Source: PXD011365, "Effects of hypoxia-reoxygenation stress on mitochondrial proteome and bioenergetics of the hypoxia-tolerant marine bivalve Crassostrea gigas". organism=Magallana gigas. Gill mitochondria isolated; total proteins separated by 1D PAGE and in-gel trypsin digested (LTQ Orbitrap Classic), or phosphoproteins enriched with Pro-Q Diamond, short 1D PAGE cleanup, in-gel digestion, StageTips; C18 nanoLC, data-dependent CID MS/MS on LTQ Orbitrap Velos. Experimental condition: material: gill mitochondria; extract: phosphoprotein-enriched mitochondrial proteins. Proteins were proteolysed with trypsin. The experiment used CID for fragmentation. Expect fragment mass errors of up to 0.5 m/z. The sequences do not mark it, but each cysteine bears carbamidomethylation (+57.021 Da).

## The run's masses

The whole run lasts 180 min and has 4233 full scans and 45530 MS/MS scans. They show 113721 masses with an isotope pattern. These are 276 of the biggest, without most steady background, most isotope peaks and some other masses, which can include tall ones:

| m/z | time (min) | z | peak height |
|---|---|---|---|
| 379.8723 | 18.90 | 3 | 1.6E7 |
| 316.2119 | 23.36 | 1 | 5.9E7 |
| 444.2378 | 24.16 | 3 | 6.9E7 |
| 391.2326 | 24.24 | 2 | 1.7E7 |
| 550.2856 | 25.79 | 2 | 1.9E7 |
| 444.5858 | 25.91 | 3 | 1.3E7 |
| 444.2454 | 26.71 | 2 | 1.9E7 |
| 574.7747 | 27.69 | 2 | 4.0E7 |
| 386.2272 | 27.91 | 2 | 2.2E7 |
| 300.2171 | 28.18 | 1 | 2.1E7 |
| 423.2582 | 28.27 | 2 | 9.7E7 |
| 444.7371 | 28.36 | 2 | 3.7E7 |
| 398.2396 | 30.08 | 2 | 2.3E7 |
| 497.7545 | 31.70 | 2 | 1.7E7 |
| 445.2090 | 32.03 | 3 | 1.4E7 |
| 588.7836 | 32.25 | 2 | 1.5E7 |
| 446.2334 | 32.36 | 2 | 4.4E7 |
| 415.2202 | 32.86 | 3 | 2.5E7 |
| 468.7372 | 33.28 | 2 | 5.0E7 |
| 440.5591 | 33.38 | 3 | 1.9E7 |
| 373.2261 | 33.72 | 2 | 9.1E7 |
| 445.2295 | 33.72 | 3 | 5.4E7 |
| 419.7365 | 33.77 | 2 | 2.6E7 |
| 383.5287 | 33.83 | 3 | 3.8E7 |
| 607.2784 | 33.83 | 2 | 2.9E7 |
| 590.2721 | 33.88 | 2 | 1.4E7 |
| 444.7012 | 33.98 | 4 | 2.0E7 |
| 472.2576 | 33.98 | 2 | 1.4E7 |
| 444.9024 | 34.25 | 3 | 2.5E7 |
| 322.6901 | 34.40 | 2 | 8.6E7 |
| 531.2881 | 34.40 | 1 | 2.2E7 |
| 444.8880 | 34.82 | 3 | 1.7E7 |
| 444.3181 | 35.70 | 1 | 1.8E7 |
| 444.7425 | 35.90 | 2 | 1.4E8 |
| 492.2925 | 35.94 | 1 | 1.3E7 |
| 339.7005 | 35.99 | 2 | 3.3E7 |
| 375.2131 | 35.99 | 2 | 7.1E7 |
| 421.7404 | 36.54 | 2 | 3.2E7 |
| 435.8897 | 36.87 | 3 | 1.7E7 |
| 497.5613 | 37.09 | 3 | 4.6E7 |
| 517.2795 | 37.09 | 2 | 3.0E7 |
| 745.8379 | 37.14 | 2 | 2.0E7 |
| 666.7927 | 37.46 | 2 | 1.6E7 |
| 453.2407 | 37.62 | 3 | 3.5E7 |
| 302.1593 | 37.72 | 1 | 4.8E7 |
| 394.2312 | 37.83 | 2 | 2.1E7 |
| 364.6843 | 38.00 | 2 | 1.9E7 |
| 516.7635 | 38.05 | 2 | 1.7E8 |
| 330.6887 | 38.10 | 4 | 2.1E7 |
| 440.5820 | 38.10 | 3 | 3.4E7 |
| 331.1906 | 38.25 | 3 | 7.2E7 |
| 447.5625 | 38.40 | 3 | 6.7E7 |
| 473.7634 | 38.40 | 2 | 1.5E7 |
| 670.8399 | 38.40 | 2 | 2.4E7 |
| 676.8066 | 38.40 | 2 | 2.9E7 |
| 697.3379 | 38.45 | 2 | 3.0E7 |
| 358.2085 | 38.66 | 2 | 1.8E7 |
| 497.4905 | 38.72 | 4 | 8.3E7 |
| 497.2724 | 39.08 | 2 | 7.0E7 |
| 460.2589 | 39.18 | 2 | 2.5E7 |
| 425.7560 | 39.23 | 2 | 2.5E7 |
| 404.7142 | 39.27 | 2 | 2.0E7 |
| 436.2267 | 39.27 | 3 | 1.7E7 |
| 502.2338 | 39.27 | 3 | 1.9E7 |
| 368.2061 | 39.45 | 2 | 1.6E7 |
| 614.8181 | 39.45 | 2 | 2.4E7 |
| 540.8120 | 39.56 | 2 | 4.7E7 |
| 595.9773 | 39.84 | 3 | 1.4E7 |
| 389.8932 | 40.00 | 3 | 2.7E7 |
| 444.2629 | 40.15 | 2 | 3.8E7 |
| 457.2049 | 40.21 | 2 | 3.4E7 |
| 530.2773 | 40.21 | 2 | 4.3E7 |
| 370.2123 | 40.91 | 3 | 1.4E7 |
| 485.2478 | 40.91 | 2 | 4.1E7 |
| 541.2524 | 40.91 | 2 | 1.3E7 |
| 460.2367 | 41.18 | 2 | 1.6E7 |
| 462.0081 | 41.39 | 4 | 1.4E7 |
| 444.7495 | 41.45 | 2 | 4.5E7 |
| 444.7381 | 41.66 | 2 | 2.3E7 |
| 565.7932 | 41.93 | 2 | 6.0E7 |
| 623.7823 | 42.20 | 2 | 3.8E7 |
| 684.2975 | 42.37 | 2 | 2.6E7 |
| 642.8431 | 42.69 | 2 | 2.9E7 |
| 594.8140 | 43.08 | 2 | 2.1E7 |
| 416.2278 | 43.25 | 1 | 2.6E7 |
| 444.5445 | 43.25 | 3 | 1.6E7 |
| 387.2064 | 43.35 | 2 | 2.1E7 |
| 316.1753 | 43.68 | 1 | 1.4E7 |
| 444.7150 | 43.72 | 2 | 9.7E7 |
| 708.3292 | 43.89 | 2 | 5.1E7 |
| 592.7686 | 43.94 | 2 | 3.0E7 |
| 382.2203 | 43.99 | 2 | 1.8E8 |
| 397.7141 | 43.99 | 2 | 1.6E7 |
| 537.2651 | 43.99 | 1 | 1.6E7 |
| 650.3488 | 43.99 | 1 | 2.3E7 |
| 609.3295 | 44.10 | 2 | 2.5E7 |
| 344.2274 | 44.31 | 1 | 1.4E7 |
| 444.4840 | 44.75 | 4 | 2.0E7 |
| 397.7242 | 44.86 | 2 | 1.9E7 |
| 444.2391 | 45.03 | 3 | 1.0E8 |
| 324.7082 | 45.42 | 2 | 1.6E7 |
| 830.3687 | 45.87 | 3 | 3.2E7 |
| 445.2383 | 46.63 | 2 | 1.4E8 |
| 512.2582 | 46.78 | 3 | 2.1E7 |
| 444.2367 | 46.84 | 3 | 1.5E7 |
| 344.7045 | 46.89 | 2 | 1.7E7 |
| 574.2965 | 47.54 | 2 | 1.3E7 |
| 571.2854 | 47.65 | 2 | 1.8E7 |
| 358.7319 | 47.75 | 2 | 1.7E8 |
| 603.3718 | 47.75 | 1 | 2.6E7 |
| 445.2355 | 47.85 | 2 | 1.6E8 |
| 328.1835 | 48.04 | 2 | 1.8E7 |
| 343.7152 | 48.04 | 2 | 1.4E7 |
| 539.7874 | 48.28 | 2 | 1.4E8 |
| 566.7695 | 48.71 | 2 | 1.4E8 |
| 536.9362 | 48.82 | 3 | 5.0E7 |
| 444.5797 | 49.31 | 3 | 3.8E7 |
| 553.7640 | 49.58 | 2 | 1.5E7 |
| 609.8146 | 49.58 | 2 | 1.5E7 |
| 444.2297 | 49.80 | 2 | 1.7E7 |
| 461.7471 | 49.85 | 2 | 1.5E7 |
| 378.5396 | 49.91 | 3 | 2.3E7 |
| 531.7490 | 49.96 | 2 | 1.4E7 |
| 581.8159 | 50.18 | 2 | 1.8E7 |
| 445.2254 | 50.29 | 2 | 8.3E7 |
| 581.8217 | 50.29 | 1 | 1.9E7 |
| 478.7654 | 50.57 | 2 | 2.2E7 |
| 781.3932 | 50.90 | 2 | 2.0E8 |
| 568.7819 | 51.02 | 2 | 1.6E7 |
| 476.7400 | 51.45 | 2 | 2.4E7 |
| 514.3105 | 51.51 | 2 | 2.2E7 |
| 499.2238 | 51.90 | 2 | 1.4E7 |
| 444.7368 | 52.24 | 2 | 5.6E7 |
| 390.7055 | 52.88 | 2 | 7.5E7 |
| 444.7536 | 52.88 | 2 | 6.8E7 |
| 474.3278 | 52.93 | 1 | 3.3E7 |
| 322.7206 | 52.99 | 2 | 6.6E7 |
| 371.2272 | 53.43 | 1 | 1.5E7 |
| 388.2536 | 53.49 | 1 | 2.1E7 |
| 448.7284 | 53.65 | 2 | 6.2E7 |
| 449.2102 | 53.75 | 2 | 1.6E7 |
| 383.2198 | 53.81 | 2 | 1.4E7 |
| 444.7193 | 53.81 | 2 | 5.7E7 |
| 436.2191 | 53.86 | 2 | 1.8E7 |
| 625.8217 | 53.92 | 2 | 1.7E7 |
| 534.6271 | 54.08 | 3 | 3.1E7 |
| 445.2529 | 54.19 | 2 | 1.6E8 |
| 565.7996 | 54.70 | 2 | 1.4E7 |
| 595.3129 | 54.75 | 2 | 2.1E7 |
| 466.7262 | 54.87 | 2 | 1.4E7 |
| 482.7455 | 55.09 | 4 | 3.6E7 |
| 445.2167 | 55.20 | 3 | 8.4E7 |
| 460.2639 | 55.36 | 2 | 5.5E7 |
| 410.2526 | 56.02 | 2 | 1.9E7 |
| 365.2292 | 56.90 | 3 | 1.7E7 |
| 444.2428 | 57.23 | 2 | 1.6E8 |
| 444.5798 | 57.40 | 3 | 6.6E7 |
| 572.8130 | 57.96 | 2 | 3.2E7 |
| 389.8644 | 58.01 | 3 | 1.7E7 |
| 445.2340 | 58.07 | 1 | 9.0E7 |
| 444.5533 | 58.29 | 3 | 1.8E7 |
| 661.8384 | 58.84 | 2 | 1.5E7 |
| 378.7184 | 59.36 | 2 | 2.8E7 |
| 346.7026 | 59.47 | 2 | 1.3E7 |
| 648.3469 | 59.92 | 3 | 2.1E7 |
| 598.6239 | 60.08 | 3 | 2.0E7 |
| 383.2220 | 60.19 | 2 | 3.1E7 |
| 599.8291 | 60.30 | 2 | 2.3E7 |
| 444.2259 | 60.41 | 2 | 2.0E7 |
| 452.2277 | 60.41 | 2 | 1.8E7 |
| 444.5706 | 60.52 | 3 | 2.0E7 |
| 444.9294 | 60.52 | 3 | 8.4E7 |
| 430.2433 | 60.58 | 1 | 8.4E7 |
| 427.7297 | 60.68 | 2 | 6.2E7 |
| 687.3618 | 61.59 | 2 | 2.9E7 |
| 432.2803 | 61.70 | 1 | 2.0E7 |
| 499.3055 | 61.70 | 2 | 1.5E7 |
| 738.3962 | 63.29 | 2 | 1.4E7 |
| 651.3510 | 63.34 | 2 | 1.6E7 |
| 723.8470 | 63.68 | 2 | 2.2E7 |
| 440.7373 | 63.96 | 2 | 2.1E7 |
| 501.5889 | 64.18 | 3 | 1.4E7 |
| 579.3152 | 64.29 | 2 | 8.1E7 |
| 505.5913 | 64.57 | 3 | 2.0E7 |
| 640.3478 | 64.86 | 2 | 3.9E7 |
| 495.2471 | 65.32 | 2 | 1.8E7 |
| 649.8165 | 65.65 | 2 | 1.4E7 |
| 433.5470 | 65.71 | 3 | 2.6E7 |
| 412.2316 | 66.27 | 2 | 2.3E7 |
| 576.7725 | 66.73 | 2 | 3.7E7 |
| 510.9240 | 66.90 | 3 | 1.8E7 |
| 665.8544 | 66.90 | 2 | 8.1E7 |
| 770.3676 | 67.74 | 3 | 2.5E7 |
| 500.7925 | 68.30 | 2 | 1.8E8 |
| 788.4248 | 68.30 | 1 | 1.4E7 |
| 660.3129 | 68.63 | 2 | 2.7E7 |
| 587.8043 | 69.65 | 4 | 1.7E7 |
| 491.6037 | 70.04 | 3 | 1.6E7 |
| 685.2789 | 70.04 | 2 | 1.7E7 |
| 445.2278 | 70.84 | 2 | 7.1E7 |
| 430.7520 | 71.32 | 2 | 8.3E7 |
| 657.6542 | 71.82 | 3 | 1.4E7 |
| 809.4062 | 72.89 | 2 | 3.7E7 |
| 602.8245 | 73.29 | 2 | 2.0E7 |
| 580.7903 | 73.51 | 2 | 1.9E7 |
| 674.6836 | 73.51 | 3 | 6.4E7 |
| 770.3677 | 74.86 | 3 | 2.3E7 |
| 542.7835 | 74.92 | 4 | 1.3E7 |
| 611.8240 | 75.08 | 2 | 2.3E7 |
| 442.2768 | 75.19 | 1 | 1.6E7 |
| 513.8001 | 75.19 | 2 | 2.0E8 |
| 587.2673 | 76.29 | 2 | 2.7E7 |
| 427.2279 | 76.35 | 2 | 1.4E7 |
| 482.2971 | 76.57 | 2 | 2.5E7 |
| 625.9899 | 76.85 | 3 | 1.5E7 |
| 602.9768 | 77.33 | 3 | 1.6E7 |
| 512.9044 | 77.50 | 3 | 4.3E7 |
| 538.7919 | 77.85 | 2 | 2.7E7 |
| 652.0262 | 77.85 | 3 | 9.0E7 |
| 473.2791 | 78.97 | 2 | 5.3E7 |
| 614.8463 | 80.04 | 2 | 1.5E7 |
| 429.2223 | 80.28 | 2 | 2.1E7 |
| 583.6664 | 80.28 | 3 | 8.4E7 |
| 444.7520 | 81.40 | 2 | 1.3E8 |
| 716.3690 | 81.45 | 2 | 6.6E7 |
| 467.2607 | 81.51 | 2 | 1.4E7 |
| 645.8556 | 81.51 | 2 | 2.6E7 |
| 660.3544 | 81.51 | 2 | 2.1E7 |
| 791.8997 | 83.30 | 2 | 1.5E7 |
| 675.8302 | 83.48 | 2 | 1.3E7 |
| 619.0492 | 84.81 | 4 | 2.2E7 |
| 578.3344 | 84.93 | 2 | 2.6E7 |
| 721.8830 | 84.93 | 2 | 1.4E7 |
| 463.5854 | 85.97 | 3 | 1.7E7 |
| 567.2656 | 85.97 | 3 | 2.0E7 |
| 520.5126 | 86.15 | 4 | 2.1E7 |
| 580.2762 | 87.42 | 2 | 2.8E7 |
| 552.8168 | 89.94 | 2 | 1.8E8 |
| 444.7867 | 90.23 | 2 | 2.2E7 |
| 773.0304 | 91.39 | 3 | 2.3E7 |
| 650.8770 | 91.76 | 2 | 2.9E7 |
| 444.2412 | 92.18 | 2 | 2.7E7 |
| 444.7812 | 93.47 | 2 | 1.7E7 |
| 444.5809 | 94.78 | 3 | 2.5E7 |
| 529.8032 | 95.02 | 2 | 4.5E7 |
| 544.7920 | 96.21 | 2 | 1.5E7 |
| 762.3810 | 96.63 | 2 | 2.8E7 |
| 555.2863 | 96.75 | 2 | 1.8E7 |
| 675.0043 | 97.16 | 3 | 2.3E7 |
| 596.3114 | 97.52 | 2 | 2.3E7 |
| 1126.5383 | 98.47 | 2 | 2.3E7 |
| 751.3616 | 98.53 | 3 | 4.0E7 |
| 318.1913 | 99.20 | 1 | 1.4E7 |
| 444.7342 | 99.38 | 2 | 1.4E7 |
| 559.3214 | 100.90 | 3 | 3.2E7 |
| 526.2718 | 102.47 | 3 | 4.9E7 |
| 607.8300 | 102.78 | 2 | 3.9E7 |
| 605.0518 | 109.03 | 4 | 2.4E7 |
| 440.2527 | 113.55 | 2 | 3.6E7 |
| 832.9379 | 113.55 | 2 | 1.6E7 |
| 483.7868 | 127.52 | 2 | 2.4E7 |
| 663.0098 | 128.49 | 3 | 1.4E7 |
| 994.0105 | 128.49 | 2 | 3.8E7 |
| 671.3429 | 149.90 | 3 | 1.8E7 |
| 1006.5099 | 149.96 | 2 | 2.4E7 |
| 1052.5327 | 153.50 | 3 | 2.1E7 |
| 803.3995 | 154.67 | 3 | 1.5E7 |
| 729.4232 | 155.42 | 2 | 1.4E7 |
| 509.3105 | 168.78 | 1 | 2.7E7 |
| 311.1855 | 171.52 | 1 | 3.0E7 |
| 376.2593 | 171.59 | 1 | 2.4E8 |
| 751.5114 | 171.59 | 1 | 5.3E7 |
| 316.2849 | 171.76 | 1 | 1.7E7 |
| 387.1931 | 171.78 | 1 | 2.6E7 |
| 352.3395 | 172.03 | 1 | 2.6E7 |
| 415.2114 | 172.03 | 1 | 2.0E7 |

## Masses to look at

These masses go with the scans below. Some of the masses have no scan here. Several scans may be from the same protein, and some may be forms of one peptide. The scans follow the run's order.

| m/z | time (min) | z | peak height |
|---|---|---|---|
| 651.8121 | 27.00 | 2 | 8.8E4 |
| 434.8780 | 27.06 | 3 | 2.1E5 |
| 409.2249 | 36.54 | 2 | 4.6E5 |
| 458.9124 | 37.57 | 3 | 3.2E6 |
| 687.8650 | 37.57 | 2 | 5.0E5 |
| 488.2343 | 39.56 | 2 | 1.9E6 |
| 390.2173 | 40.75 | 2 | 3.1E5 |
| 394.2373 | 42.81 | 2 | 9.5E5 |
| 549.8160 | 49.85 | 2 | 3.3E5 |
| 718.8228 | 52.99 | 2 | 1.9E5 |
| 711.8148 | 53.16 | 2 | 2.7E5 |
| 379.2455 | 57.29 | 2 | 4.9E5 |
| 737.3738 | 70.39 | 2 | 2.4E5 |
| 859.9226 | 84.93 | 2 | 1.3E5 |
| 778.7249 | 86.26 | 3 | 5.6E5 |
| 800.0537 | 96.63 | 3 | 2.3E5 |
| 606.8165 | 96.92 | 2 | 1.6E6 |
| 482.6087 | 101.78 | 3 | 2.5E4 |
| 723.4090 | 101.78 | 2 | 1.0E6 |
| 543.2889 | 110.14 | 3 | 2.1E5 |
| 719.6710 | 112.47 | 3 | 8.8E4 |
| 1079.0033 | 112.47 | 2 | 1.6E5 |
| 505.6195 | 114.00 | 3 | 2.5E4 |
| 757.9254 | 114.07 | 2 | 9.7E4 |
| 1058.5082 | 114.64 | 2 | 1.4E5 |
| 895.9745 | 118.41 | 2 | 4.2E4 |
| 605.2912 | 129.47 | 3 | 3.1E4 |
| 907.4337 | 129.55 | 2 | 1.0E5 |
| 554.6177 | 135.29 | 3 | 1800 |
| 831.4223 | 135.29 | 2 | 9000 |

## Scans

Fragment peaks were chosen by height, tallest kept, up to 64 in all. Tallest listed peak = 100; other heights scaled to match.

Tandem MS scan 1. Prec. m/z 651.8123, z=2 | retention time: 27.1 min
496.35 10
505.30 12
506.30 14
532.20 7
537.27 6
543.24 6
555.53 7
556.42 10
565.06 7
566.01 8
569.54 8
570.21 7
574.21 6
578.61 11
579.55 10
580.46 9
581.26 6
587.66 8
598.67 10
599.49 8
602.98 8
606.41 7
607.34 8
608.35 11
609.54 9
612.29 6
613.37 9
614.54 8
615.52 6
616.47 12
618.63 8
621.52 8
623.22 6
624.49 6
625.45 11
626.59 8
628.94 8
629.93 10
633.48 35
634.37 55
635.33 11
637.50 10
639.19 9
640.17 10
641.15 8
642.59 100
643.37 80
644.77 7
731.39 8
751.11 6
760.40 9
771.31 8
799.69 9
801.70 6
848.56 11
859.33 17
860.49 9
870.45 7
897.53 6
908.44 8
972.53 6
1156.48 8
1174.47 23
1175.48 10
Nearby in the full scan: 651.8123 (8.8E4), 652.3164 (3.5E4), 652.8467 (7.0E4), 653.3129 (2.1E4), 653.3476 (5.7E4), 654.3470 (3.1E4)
Candidate: SGFNHVEHTFK
How sure: 99%
Explained peaks:
y4	532.20
y6	760.40
y7	897.53
y8^2+	506.30
y10^2+	608.35
b5	543.24
b7	771.31
b8	908.44
b10	1156.48
precursor-H2O^2+	642.59

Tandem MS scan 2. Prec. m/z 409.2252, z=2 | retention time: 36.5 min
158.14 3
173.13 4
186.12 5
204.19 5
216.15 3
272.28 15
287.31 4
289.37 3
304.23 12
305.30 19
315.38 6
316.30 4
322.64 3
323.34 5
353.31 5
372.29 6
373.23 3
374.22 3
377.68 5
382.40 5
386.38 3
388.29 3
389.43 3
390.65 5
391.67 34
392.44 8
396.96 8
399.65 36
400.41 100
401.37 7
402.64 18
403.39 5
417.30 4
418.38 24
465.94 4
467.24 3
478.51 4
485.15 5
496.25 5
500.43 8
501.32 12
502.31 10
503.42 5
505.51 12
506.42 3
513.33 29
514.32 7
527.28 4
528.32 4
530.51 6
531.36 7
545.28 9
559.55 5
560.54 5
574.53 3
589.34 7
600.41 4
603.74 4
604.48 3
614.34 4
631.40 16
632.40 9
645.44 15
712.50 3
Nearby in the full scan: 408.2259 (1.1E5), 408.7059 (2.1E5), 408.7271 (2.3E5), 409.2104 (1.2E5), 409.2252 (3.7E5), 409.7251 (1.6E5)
Candidate: GDNLLTGK
How sure: 98%
Explained peaks:
y2	204.19
y3	305.30
y4	418.38
y5	531.36
y6	645.44
b2	173.13
b5	513.33
b6	614.34
precursor-H2O^2+	400.41

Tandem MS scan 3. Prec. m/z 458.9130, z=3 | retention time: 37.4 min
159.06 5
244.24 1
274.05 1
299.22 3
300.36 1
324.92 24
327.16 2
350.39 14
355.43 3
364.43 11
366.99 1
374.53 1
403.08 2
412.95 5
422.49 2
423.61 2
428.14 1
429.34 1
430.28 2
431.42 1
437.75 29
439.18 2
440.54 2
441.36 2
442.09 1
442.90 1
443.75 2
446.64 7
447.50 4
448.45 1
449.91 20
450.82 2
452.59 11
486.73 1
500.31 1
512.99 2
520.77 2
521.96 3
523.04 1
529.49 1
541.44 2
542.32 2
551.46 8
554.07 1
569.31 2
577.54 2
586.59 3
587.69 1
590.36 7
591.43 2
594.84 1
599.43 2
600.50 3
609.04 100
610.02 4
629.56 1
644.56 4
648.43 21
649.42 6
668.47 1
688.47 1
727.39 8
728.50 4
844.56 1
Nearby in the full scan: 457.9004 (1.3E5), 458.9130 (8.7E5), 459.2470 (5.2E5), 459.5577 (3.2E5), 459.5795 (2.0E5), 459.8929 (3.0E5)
Candidate: SADEKPVPIQYK
How sure: 99%
Explained peaks:
y5	648.43
y10^2+	609.04
y11^2+	644.56
b2	159.06
b7	727.39
b7^2+	364.43
b8^2+	412.95
y5^2+ or y8^3+	324.92
y5 isotope	649.42
b7 isotope	728.50

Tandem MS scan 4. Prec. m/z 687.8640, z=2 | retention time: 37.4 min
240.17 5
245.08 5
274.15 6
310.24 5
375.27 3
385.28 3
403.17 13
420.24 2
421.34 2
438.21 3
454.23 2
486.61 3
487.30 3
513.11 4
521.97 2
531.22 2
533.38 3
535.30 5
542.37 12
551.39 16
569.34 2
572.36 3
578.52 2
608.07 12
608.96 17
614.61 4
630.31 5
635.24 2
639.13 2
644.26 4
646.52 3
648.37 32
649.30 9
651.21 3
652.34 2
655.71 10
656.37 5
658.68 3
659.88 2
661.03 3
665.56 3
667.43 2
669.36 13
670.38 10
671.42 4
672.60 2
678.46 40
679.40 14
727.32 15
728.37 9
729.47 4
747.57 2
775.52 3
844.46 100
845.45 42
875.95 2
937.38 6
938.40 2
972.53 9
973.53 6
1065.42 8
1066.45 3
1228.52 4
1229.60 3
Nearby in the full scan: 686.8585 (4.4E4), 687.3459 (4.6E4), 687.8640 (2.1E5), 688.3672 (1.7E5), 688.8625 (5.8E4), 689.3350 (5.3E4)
The same neutral mass as scan 3, at another charge and at about the same time. Shared peaks include that scan's b7, y5 and y10^2+.
Candidate: SADEKPVPIQYK
How sure: 99%
Explained peaks:
y2	310.24
y3	438.21
y4	551.39
y5	648.37
y7	844.46
y8	972.53
y10^2+	608.96
b3	274.15
b4	403.17
b5	531.22
b7	727.32
b9	937.38
b10	1065.42
b11	1228.52
y3-H2O	420.24
y5-H2O	630.31
y9-H2O^2+	542.37
b5-H2O	513.11
a4	375.27
precursor-H2O^2+	678.46
y5 isotope	649.30
b7 isotope	728.37
y7 isotope	845.45
b9 isotope	938.40
y8 isotope	973.53
b10 isotope	1066.45
b11 isotope	1229.60

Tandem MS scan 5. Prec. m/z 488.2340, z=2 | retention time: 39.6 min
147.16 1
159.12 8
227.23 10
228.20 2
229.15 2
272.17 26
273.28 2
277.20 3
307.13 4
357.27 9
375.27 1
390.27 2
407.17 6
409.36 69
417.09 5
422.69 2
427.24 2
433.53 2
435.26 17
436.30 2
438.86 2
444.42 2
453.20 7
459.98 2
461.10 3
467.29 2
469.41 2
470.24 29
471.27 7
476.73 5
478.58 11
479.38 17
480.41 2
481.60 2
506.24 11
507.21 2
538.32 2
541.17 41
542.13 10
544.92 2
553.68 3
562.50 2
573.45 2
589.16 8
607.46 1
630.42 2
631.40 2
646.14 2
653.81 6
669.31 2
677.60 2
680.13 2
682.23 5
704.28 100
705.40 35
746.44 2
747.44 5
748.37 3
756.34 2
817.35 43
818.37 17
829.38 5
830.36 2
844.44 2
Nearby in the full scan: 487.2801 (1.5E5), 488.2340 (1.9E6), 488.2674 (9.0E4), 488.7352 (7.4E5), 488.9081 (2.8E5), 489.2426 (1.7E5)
Candidate: SALYAYCK
How sure: 50%
Could also be: SAIYAYCK, probability 50%
Leucine and isoleucine cannot be told apart here.
Explained peaks, assuming the first:
y1	147.16
y2	307.13
y3	470.24
y4	541.17
y5	704.28
y6	817.35
y6^2+	409.36
b2	159.12
b3	272.17
b4	435.26
b5	506.24
b6	669.31
b7	829.38
y3-NH3	453.20
precursor-H2O^2+	479.38
b4 isotope	436.30
y3 isotope	471.27
b5 isotope	507.21
y4 isotope	542.13
y5 isotope	705.40
y6 isotope	818.37
b7 isotope	830.36

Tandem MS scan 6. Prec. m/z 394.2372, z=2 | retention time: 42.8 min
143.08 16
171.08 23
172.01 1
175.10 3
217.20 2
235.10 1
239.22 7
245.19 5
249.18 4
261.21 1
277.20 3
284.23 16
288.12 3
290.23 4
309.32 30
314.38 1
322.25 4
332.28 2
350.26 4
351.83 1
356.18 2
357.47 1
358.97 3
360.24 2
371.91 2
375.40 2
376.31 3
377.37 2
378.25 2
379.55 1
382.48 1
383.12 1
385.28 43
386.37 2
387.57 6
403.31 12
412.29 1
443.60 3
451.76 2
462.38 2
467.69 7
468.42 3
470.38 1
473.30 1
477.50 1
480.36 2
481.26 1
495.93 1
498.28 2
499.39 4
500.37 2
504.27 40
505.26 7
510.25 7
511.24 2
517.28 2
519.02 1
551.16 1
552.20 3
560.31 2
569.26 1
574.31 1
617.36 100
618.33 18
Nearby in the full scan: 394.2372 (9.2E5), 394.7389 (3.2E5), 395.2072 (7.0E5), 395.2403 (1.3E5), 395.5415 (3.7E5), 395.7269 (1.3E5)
Candidate: AVITIDR
How sure: 98%
Explained peaks:
y1	175.10
y2	290.23
y3	403.31
y4	504.27
y5	617.36
y5^2+	309.32
b2	171.08
b3	284.23
b5	498.28
a2	143.08
y4 isotope	505.26
y5 isotope	618.33

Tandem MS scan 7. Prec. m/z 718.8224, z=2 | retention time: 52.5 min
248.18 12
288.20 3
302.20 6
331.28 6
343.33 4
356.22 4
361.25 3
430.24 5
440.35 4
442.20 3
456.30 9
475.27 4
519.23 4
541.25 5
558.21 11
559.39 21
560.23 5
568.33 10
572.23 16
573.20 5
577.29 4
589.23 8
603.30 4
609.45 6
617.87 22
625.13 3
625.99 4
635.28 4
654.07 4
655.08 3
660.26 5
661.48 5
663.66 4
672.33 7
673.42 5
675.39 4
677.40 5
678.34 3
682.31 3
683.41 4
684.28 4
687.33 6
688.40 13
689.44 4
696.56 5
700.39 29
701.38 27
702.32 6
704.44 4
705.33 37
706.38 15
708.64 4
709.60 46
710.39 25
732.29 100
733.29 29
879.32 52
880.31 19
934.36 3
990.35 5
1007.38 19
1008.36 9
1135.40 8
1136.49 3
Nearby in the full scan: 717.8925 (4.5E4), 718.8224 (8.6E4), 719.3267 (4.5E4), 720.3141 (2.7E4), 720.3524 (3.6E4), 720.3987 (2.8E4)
Candidate: MAVQQFPCNEGR
How sure: 99%
Explained peaks:
y3	361.25
y4	475.27
y5	635.28
y6	732.29
y7	879.32
y8	1007.38
y9	1135.40
y9^2+	568.33
y10^2+	617.87
b3	302.20
b4	430.24
b5	558.21
b6	705.33
y8-NH3	990.35
y9-H2O^2+	559.39
b5-NH3	541.25
b6-H2O	687.33
a8	934.36
precursor-H2O^2+	709.60
b6 isotope	706.38
y6 isotope	733.29
y7 isotope	880.31
y8 isotope	1008.36
y9 isotope	1136.49

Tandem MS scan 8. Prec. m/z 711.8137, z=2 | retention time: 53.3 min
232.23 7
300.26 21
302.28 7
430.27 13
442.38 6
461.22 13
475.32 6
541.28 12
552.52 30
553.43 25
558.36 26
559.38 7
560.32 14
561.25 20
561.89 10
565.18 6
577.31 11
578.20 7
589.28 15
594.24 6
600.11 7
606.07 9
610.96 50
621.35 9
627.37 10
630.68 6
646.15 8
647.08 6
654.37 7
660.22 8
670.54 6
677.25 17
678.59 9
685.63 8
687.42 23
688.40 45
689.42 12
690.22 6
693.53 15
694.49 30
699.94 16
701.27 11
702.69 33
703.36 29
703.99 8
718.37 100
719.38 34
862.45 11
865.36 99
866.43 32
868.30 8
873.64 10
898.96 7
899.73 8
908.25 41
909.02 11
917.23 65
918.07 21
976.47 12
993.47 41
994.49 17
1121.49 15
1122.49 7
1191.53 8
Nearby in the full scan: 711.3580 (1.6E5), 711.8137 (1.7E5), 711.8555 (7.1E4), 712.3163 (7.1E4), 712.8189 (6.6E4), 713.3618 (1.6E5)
Candidate: MAVQQFPCNDGR
How sure: 99%
Explained peaks:
y2	232.23
y4	461.22
y5	621.35
y6	718.37
y7	865.36
y8	993.47
y9	1121.49
y9^2+	561.25
y10^2+	610.96
b3	302.28
b4	430.27
b5	558.36
b10	1191.53
y6-NH3	701.27
y8-NH3	976.47
b5-NH3	541.28
b6-H2O	687.42
b6-NH3	688.40
precursor-H2O^2+	702.69
b5 isotope	559.38
b6-NH3 isotope	689.42
y6 isotope	719.38
y7 isotope	866.43
y8 isotope	994.49
y9 isotope	1122.49

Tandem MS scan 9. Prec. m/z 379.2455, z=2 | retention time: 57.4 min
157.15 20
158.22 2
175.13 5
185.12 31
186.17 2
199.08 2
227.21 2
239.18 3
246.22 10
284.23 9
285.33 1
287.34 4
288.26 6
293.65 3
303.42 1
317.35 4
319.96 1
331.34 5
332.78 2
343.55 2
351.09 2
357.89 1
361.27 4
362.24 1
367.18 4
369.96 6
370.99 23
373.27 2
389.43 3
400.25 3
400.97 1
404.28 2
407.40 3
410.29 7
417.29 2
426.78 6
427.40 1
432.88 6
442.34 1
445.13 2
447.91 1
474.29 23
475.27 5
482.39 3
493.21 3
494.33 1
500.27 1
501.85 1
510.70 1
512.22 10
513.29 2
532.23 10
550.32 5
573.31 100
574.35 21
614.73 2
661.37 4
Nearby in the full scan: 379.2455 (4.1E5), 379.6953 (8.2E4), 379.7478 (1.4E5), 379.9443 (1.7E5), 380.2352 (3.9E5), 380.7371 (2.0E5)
Candidate: ALVLDVK
How sure: 98%
Explained peaks:
y2	246.22
y3	361.27
y4	474.29
y5	573.31
b2	185.12
b3	284.23
b5	512.22
a2	157.15
precursor-NH3^2+	370.99
y3 isotope	362.24
y4 isotope	475.27
b5 isotope	513.29
y5 isotope	574.35

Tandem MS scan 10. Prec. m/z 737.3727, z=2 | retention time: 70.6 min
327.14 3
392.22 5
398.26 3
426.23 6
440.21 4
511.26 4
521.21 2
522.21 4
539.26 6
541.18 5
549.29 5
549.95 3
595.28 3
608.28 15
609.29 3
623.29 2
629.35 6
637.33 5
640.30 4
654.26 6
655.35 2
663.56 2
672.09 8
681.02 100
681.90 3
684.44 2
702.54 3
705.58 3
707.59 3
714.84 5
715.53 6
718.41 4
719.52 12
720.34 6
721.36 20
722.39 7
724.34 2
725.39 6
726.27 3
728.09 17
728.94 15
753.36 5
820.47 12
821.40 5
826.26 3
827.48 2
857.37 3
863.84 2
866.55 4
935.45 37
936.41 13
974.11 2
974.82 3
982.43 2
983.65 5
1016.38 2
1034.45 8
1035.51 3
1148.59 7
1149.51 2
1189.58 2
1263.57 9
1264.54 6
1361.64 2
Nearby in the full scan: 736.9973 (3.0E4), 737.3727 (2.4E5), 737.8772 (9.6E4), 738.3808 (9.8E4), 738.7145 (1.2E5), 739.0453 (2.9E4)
Candidate: IPDNVDVISESSAK
How sure: 99%
Explained peaks:
y4	392.22
y6	608.28
y7	721.36
y8	820.47
y9	935.45
y10	1034.45
y11	1148.59
y12	1263.57
y13^2+	681.02
b4	440.21
b5	539.26
b6	654.26
b7	753.36
b8	866.55
y13-H2O^2+	672.09
b5-NH3	522.21
b6-NH3	637.33
a5	511.26
a7	725.39
precursor-H2O^2+	728.09
y6 isotope	609.29
b6 isotope	655.35
y7 isotope	722.39
y8 isotope	821.40
y10 isotope	1035.51
y11 isotope	1149.51
y12 isotope	1264.54

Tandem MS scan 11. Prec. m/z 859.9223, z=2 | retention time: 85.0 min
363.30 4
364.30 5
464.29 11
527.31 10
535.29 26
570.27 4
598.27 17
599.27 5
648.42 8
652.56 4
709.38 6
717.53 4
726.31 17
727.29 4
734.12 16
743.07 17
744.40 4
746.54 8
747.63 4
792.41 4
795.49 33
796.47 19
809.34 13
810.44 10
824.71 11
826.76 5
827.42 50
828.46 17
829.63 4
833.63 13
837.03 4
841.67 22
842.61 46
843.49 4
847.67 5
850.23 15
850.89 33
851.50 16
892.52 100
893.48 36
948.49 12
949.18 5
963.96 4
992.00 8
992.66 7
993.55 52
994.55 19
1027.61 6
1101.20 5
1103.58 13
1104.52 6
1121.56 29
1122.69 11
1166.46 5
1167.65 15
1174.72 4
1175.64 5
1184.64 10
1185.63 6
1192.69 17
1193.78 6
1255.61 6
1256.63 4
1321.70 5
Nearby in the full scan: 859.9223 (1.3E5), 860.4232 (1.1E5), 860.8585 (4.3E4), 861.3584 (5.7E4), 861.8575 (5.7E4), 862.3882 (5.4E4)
Candidate: AYYEAQTPFIATTSR
How sure: 99%
Explained peaks:
y3	363.30
y4	464.29
y5	535.29
y6	648.42
y7	795.49
y8	892.52
y9	993.55
y10	1121.56
y11	1192.69
y12	1321.70
y13^2+	743.07
y14^2+	824.71
b4	527.31
b5	598.27
b6	726.31
b7	827.42
b10	1184.64
b11	1255.61
y10-H2O	1103.58
y11-H2O	1174.72
y11-NH3	1175.64
y13-H2O^2+	734.12
b6-NH3	709.38
b7-H2O	809.34
b10-NH3	1167.65
a5	570.27
precursor-H2O^2+	850.89
b5 isotope	599.27
b6 isotope	727.29
y7 isotope	796.47
b7 isotope	828.46
y8 isotope	893.48
y9 isotope	994.55
y10 isotope	1122.69
b10 isotope	1185.63
y11 isotope	1193.78
b11 isotope	1256.63

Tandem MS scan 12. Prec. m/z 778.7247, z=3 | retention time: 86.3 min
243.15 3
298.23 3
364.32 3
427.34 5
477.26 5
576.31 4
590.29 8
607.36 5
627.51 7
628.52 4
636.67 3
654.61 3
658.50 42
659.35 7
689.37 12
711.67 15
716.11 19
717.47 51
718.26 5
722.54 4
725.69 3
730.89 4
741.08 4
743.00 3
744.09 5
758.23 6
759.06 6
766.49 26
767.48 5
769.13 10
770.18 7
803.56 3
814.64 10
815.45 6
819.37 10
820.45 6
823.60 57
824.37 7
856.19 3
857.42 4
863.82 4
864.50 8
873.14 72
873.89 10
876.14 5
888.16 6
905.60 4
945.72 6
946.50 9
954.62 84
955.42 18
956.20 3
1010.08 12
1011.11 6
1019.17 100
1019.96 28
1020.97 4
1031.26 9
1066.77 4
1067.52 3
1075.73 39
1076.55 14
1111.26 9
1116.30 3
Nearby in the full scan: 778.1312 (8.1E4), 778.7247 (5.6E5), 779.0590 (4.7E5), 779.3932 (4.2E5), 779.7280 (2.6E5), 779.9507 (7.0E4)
Candidate: LAIEYVNTDPAGRDPDTPVYK
How sure: 99%
Explained peaks:
y5	607.36
y7	819.37
y12^2+	658.50
y13^2+	716.11
y14^2+	766.49
y15^2+	823.60
y16^2+	873.14
y17^2+	954.62
y18^2+	1019.17
y19^2+	1075.73
y19^3+	717.47
y20^2+	1111.26
b3	298.23
b4	427.34
b6	689.37
b16^2+	864.50
y18-H2O^2+	1010.08
y19-H2O^3+ or y19-NH3^3+	711.67
y7 isotope	820.45

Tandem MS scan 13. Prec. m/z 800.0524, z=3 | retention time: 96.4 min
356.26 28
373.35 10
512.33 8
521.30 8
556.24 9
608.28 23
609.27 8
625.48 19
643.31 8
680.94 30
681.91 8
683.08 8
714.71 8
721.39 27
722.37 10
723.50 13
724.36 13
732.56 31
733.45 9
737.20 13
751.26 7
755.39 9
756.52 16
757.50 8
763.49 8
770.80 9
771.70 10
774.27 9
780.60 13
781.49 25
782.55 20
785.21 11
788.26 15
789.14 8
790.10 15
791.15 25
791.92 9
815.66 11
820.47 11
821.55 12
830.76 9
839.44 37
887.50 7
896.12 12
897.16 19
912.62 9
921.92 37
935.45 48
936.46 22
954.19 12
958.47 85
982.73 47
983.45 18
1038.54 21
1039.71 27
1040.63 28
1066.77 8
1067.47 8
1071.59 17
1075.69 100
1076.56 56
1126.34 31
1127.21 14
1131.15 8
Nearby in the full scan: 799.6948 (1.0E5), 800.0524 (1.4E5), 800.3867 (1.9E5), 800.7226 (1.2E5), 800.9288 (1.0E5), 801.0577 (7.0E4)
Compared with scan 10, the neutral mass is about 924.40 Da heavier. Shared peaks include that scan's y6, y7, y8, y9 and y13^2+.
Candidate: FTADGNYRIPDNVDVISESSAK
How sure: 99%
Explained peaks:
y5	521.30
y6	608.28
y7	721.39
y8	820.47
y9	935.45
y13^2+	680.94
y15^2+	815.66
y16^2+	897.16
y17^2+	954.19
y18^2+	982.73
y20^2+	1075.69
y21^2+	1126.34
b9	1038.54
b12^2+	683.08
b13^2+	732.56
b14^2+	790.10
b15^2+	839.44
b16^2+	896.12
y20-H2O^2+	1066.77
y6 isotope	609.27
y7 isotope	722.37
y9 isotope	936.46

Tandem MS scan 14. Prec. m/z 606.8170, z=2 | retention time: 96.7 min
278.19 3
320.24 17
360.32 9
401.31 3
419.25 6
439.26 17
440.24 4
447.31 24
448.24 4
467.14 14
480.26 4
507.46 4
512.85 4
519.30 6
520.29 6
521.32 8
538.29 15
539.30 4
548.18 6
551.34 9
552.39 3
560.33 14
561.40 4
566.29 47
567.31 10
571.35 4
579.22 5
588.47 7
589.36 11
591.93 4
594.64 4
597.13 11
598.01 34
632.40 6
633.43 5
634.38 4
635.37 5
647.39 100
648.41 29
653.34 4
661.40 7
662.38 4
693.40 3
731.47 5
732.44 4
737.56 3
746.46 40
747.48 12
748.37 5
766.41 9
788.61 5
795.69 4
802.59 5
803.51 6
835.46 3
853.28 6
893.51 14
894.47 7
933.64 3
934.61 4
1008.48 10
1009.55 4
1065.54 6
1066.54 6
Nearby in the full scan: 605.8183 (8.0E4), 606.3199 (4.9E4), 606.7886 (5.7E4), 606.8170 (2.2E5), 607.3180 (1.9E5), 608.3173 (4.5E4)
Candidate: FGDFVSLSNVK
How sure: 99%
Explained peaks:
y3	360.32
y4	447.31
y5	560.33
y6	647.39
y7	746.46
y8	893.51
y9	1008.48
y10	1065.54
b3	320.24
b4	467.14
b5	566.29
b6	653.34
b7	766.41
b10	1066.54
b5-H2O	548.18
b6-H2O	635.37
b8-H2O	835.46
a4	439.26
a5	538.29
precursor-H2O^2+	598.01
y4 isotope	448.24
y5 isotope	561.40
b5 isotope	567.31
y6 isotope	648.41
y7 isotope	747.48
y8 isotope	894.47
y9 isotope	1009.55

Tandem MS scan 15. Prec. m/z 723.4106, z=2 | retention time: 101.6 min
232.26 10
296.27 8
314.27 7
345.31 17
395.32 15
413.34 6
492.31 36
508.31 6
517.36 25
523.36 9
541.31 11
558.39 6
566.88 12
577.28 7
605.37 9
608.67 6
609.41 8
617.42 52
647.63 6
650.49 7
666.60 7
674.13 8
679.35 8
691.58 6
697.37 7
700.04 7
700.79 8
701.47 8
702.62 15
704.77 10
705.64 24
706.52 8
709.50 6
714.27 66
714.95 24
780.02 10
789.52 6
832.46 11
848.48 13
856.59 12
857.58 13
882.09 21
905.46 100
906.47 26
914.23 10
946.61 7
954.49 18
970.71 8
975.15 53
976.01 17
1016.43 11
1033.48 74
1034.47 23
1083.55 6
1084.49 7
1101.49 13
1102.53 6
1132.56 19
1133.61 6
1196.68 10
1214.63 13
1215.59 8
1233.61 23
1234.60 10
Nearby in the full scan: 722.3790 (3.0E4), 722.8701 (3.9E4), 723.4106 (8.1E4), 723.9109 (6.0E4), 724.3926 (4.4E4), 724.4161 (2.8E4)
Candidate: LVTVQGENLFLGR
How sure: 99%
Explained peaks:
y3	345.31
y4	492.31
y5	605.37
y7	848.48
y8	905.46
y9	1033.48
y9^2+	517.36
y10	1132.56
y10^2+	566.88
y11	1233.61
y11^2+	617.42
b3	314.27
b4	413.34
b5	541.31
b9	954.49
b10	1101.49
b11	1214.63
y9-H2O^2+	508.31
b3-H2O	296.27
b4-H2O	395.32
b5-H2O	523.36
b7-H2O	709.50
b10-H2O	1083.55
b10-NH3	1084.49
b11-H2O	1196.68
precursor-H2O^2+	714.27
y8 isotope	906.47
y9 isotope	1034.47
b10 isotope	1102.53
y10 isotope	1133.61
y11 isotope	1234.60

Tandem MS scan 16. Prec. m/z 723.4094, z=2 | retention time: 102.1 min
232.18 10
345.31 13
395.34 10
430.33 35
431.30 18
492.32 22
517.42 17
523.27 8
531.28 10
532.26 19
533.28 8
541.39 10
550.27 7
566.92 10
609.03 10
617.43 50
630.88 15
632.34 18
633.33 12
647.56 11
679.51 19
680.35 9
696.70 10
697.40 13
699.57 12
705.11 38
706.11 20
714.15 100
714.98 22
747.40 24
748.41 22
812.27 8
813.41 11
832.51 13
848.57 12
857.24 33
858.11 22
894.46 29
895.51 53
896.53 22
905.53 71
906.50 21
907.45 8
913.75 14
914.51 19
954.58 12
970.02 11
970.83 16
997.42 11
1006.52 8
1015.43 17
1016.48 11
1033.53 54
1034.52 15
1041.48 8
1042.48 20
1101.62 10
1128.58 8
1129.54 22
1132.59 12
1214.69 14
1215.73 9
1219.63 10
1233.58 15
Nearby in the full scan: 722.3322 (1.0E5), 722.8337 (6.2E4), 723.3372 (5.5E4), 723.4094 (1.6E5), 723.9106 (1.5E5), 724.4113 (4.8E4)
Same precursor as scan 15. Recurring here: that scan's y7, y8, y9, y9^2+, y10, y10^2+, y11 and y11^2+.
Candidate: LVTVQGENLFLGR
How sure: 99%
Explained peaks:
y2	232.18
y3	345.31
y4	492.32
y7	848.57
y8	905.53
y9	1033.53
y9^2+	517.42
y10	1132.59
y10^2+	566.92
y11	1233.58
y11^2+	617.43
b5	541.39
b9	954.58
b10	1101.62
b11	1214.69
b4-H2O	395.34
b5-H2O	523.27
precursor-H2O^2+	714.15
y8 isotope	906.50
y9 isotope	1034.52
b11 isotope	1215.73

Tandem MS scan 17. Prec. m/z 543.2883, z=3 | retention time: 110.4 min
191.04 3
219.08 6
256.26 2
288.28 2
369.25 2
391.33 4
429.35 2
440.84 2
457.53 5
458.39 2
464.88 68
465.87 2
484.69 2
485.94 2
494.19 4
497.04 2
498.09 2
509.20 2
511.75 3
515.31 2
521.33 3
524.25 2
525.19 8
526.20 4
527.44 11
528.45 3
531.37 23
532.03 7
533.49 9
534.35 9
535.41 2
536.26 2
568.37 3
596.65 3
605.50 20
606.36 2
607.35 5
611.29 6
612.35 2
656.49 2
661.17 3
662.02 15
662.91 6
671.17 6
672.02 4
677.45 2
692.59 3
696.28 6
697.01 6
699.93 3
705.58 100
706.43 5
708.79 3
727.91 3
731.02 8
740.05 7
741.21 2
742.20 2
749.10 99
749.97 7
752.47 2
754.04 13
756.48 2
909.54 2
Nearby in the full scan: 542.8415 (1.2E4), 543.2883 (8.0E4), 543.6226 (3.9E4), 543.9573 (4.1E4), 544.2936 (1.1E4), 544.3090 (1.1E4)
Candidate: MSSIESLLRPGYFK
How sure: 99%
Explained peaks:
y5	611.29
y7^2+	440.84
y10^2+	605.50
y11^2+	662.02
y12^2+	705.58
y13^2+	749.10
b2	219.08
y12-H2O^3+	464.88
a2	191.04
y5 isotope	612.35

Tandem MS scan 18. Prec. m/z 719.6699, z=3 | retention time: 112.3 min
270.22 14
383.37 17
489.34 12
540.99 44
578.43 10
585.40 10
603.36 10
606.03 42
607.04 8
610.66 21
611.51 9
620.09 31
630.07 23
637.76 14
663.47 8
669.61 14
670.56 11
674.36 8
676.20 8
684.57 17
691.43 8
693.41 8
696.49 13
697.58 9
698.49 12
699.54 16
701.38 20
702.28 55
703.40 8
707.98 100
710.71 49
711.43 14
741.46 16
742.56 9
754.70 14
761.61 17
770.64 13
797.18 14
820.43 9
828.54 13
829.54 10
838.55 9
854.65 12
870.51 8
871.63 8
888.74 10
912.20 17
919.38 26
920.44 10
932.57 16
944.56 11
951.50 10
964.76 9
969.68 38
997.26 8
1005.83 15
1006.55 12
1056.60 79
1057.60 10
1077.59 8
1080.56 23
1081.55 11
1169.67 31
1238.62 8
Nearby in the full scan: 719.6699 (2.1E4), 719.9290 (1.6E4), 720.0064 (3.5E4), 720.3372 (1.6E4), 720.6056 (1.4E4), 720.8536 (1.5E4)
Candidate: SNDDDATTVGTPLEYGQVFK
How sure: 90%
Explained peaks:
y5	578.43
y6	741.46
y7	870.51
y9	1080.56
y9^2+	540.99
y11	1238.62
y11^2+	620.09
y12^2+	669.61
y14^2+	770.64
b8	820.43
b9	919.38
b11	1077.59
b18^2+	932.57
b19^2+	1005.83
y18-H2O^2+	969.68
b7-NH3	702.28
b19-H2O^2+	997.26
a7	691.43
b7-NH3 isotope	703.40
y6 isotope	742.56
b9 isotope	920.44
y9 isotope	1081.55

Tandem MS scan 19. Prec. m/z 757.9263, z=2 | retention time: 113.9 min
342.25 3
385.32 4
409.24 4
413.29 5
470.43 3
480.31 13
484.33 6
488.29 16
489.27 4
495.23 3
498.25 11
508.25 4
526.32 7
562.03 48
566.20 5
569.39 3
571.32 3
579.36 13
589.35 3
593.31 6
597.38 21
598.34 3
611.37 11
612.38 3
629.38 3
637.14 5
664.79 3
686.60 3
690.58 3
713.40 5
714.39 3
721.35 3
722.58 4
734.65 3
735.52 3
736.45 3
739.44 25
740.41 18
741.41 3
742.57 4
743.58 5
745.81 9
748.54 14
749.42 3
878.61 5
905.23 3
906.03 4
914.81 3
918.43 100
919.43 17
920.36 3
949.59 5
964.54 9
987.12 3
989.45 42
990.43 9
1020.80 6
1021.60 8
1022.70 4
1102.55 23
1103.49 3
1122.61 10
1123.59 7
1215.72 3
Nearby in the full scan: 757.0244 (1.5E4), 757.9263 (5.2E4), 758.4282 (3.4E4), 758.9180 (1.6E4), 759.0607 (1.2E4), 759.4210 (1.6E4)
Candidate: VSLILAPALAACGMK
How sure: 99%
Explained peaks:
y4	495.23
y5	566.20
y6	637.14
y9	918.43
y10	989.45
y11	1102.55
y12	1215.72
b4	413.29
b5	526.32
b6	597.38
b9	878.61
b10	949.59
b5-H2O	508.25
b6-H2O	579.36
a4	385.32
a5	498.25
a6	569.39
b6 isotope	598.34
y9 isotope	919.43
y10 isotope	990.43
y11 isotope	1103.49

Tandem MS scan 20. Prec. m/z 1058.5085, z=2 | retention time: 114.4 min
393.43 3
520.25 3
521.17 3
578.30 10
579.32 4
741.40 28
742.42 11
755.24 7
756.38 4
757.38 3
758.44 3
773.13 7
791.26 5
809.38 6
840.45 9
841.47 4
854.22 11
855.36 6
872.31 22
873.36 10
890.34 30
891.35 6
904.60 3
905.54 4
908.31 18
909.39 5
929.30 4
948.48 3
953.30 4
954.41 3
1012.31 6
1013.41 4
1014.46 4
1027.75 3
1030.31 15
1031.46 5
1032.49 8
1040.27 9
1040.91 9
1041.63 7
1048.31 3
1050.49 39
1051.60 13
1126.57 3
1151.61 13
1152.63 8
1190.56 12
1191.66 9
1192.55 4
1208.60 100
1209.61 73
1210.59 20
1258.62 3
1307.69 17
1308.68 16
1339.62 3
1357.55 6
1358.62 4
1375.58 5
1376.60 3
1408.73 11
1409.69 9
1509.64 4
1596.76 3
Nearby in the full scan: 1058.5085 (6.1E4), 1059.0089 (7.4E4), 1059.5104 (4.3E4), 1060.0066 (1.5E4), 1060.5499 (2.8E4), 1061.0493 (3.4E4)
Candidate: SSDDDSTTVGTPLVYGQVFK
How sure: 99%
Explained peaks:
y4	521.17
y5	578.30
y6	741.40
y7	840.45
y9	1050.49
y10	1151.61
y11	1208.60
y12	1307.69
y13	1408.73
y15	1596.76
b5	520.25
b8	809.38
b9	908.31
b14	1375.58
y9-H2O	1032.49
y11-H2O	1190.56
b8-H2O	791.26
b9-H2O	890.34
b11-H2O	1048.31
b13-H2O	1258.62
b14-H2O	1357.55
y5 isotope	579.32
y6 isotope	742.42
y7 isotope	841.47
b9-H2O isotope	891.35
b9 isotope	909.39
y9 isotope	1051.60
y10 isotope	1152.63
y11-H2O isotope	1191.66
y11 isotope	1209.61
y12 isotope	1308.68
b14-H2O isotope	1358.62
b14 isotope	1376.60
y13 isotope	1409.69

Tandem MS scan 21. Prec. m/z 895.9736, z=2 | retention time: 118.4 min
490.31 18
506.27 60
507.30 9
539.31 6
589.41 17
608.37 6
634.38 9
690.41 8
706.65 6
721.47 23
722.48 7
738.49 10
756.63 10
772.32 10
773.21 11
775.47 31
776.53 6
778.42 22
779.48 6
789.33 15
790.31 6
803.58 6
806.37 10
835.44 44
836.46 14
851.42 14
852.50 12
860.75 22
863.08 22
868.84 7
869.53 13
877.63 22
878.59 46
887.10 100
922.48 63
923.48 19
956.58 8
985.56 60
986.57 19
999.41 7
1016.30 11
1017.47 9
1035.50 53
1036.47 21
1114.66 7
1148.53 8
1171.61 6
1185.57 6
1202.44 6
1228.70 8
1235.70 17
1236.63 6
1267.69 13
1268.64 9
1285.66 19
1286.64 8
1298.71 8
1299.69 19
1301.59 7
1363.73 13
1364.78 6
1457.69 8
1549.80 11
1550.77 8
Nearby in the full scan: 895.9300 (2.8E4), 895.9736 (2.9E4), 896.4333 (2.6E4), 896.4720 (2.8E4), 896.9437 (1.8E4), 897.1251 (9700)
Candidate: QISVQSILSGGSQPFSR
How sure: 99%
Explained peaks:
y4	506.27
y5	634.38
y6	721.47
y7	778.42
y8	835.44
y9	922.48
y10	1035.50
y11	1148.53
y12	1235.70
y13	1363.73
y15	1549.80
y15^2+	775.47
b8	869.53
b9	956.58
b13	1285.66
b5-NH3	539.31
b7-H2O	738.49
b13-H2O	1267.69
a10	985.56
precursor-H2O^2+	887.10
y4 isotope	507.30
y6 isotope	722.48
y7 isotope	779.48
y8 isotope	836.46
y9 isotope	923.48
y10 isotope	1036.47
y12 isotope	1236.63
b13 isotope	1286.64
y15 isotope	1550.77

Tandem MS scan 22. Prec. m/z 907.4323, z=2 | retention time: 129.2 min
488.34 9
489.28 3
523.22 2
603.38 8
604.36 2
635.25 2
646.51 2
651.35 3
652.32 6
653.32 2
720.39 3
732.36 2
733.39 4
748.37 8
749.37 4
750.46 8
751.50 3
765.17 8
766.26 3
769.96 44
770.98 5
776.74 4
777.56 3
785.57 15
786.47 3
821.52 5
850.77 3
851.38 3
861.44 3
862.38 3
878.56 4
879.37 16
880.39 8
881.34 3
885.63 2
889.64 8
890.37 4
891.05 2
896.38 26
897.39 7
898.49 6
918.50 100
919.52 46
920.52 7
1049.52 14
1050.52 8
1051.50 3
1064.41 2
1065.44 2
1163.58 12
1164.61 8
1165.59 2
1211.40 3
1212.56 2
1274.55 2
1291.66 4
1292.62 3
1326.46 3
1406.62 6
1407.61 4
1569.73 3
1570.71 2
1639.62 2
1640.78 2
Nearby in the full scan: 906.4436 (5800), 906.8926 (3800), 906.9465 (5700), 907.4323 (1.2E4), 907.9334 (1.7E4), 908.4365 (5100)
Candidate: IMYDQNMPAFDSILR
How sure: 99%
Explained peaks:
y4	488.34
y5	603.38
y6	750.46
y7	821.52
y8	918.50
y9	1049.52
y10	1163.58
y11	1291.66
y12	1406.62
y13	1569.73
y13^2+	785.57
b4	523.22
b5	651.35
b7	896.38
b9	1064.41
b10	1211.40
b11	1326.46
b14	1639.62
y6-H2O	732.36
y6-NH3	733.39
y11-NH3	1274.55
b6-NH3	748.37
b7-NH3	879.37
y4 isotope	489.28
y5 isotope	604.36
b6-NH3 isotope	749.37
y6 isotope	751.50
b7-NH3 isotope	880.39
b7 isotope	897.39
y8 isotope	919.52
y9 isotope	1050.52
b9 isotope	1065.44
y10 isotope	1164.61
b10 isotope	1212.56
y11 isotope	1292.62
y12 isotope	1407.61
y13 isotope	1570.71
b14 isotope	1640.78

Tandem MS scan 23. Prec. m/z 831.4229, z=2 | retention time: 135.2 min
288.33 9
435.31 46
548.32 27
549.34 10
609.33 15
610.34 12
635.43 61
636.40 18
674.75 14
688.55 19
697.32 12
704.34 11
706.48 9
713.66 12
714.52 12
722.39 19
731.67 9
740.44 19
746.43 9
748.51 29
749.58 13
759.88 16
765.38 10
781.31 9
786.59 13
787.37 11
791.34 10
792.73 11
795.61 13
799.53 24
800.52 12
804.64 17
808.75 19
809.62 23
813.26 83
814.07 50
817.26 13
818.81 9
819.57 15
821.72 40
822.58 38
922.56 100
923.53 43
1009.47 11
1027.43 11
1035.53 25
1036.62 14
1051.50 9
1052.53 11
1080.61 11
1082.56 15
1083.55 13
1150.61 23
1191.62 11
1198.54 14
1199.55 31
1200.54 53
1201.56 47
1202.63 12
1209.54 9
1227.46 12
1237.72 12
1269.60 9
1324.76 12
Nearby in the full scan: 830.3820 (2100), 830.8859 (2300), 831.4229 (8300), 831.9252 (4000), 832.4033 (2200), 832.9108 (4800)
Candidate: YSSSSDLSSLSIFLR
How sure: 99%
Explained peaks:
y2	288.33
y3	435.31
y4	548.32
y5	635.43
y6	748.51
y8	922.56
y9	1035.53
y10	1150.61
y11	1237.72
y12	1324.76
y13^2+	706.48
b7	740.44
b10	1027.43
b12	1227.46
b6-H2O	609.33
b7-H2O	722.39
b10-H2O	1009.47
b12-H2O	1209.54
y4 isotope	549.34
y5 isotope	636.40
y6 isotope	749.58
y8 isotope	923.53
y9 isotope	1036.62

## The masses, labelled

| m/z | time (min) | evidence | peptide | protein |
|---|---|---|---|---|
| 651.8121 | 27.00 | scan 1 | SGFNHVEHTFK | Villin-1 (K1RGK4) |
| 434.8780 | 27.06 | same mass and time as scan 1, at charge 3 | SGFNHVEHTFK | Villin-1 (K1RGK4) |
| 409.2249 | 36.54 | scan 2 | GDNLLTGK | MACPF domain-containing protein (A0A8W8IH43) |
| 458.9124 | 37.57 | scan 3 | SADEKPVPIQYK | MACPF domain-containing protein (A0A8W8IH43) |
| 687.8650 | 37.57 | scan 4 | SADEKPVPIQYK | MACPF domain-containing protein (A0A8W8IH43) |
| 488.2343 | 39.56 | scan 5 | SALYAYCK (I or L uncertain) | MACPF domain-containing protein (A0A8W8IH43) |
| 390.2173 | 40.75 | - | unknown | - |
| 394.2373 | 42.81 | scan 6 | AVITIDR | MACPF domain-containing protein (A0A8W8IH43) |
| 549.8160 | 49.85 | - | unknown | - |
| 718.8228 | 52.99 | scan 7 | MAVQQFPCNEGR | a variant or close relative of MACPF domain-containing protein (A0A8W8IH43) |
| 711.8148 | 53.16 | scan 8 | MAVQQFPCNDGR | MACPF domain-containing protein (A0A8W8IH43) |
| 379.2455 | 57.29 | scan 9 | ALVLDVK | Thymidine phosphorylase (A0A8W8J1Q4) |
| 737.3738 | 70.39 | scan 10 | IPDNVDVISESSAK | MACPF domain-containing protein (A0A8W8IH43) |
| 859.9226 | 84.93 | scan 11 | AYYEAQTPFIATTSR | a variant or close relative of MACPF domain-containing protein (A0A8W8IH43) |
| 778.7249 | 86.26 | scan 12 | LAIEYVNTDPAGRDPDTPVYK | Villin-1 (K1RGK4) |
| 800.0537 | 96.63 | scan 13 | FTADGNYRIPDNVDVISESSAK | MACPF domain-containing protein (A0A8W8IH43) |
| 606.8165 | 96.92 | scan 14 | FGDFVSLSNVK | MACPF domain-containing protein (A0A8W8IH43) |
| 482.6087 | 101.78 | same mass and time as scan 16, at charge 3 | LVTVQGENLFLGR | a variant or close relative of MACPF domain-containing protein (A0A8W8IH43) |
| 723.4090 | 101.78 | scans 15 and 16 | LVTVQGENLFLGR | a variant or close relative of MACPF domain-containing protein (A0A8W8IH43) |
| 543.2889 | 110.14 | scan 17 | MSSIESLLRPGYFK | MACPF domain-containing protein (A0A8W8IH43) |
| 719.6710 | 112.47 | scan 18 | SNDDDATTVGTPLEYGQVFK | a variant or close relative of MACPF domain-containing protein (A0A8W8IH43) |
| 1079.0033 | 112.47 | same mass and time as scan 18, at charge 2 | SNDDDATTVGTPLEYGQVFK | a variant or close relative of MACPF domain-containing protein (A0A8W8IH43) |
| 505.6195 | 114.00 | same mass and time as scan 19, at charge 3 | VSLILAPALAACGMK | Thymidine phosphorylase (A0A8W8J1Q4) |
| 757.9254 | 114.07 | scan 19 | VSLILAPALAACGMK | Thymidine phosphorylase (A0A8W8J1Q4) |
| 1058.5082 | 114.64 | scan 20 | SSDDDSTTVGTPLVYGQVFK | MACPF domain-containing protein (A0A8W8IH43) |
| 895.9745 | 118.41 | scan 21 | QISVQSILSGGSQPFSR | ATP-binding cassette sub-family C member 9 (A0A8W8JNZ9) |
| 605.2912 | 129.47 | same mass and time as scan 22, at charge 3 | IMYDQNMPAFDSILR | a variant or close relative of MACPF domain-containing protein (A0A8W8IH43) |
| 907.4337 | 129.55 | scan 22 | IMYDQNMPAFDSILR | a variant or close relative of MACPF domain-containing protein (A0A8W8IH43) |
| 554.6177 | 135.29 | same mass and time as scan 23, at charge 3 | YSSSSDLSSLSIFLR | a variant or close relative of MACPF domain-containing protein (A0A8W8IH43) |
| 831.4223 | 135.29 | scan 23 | YSSSSDLSSLSIFLR | a variant or close relative of MACPF domain-containing protein (A0A8W8IH43) |

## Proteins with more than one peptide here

- Scans 1 and 12: 2 peptides of Villin-1 (CGI_10025594, K1RGK4, Magallana gigas). These scans cover residues 124-134 and 678-698 of its 819 residues.
- Scans 2, 3, 4, 5, 6, 7, 8, 10, 11, 13, 14, 15, 16, 17, 18, 20, 22 and 23: 16 peptides of MACPF domain-containing protein (A0A8W8IH43, Magallana gigas) or of its close relatives.
- Scans 9 and 19: 2 peptides of Thymidine phosphorylase (A0A8W8J1Q4, Magallana gigas). These scans cover residues 96-110 and 200-206 of its 448 residues.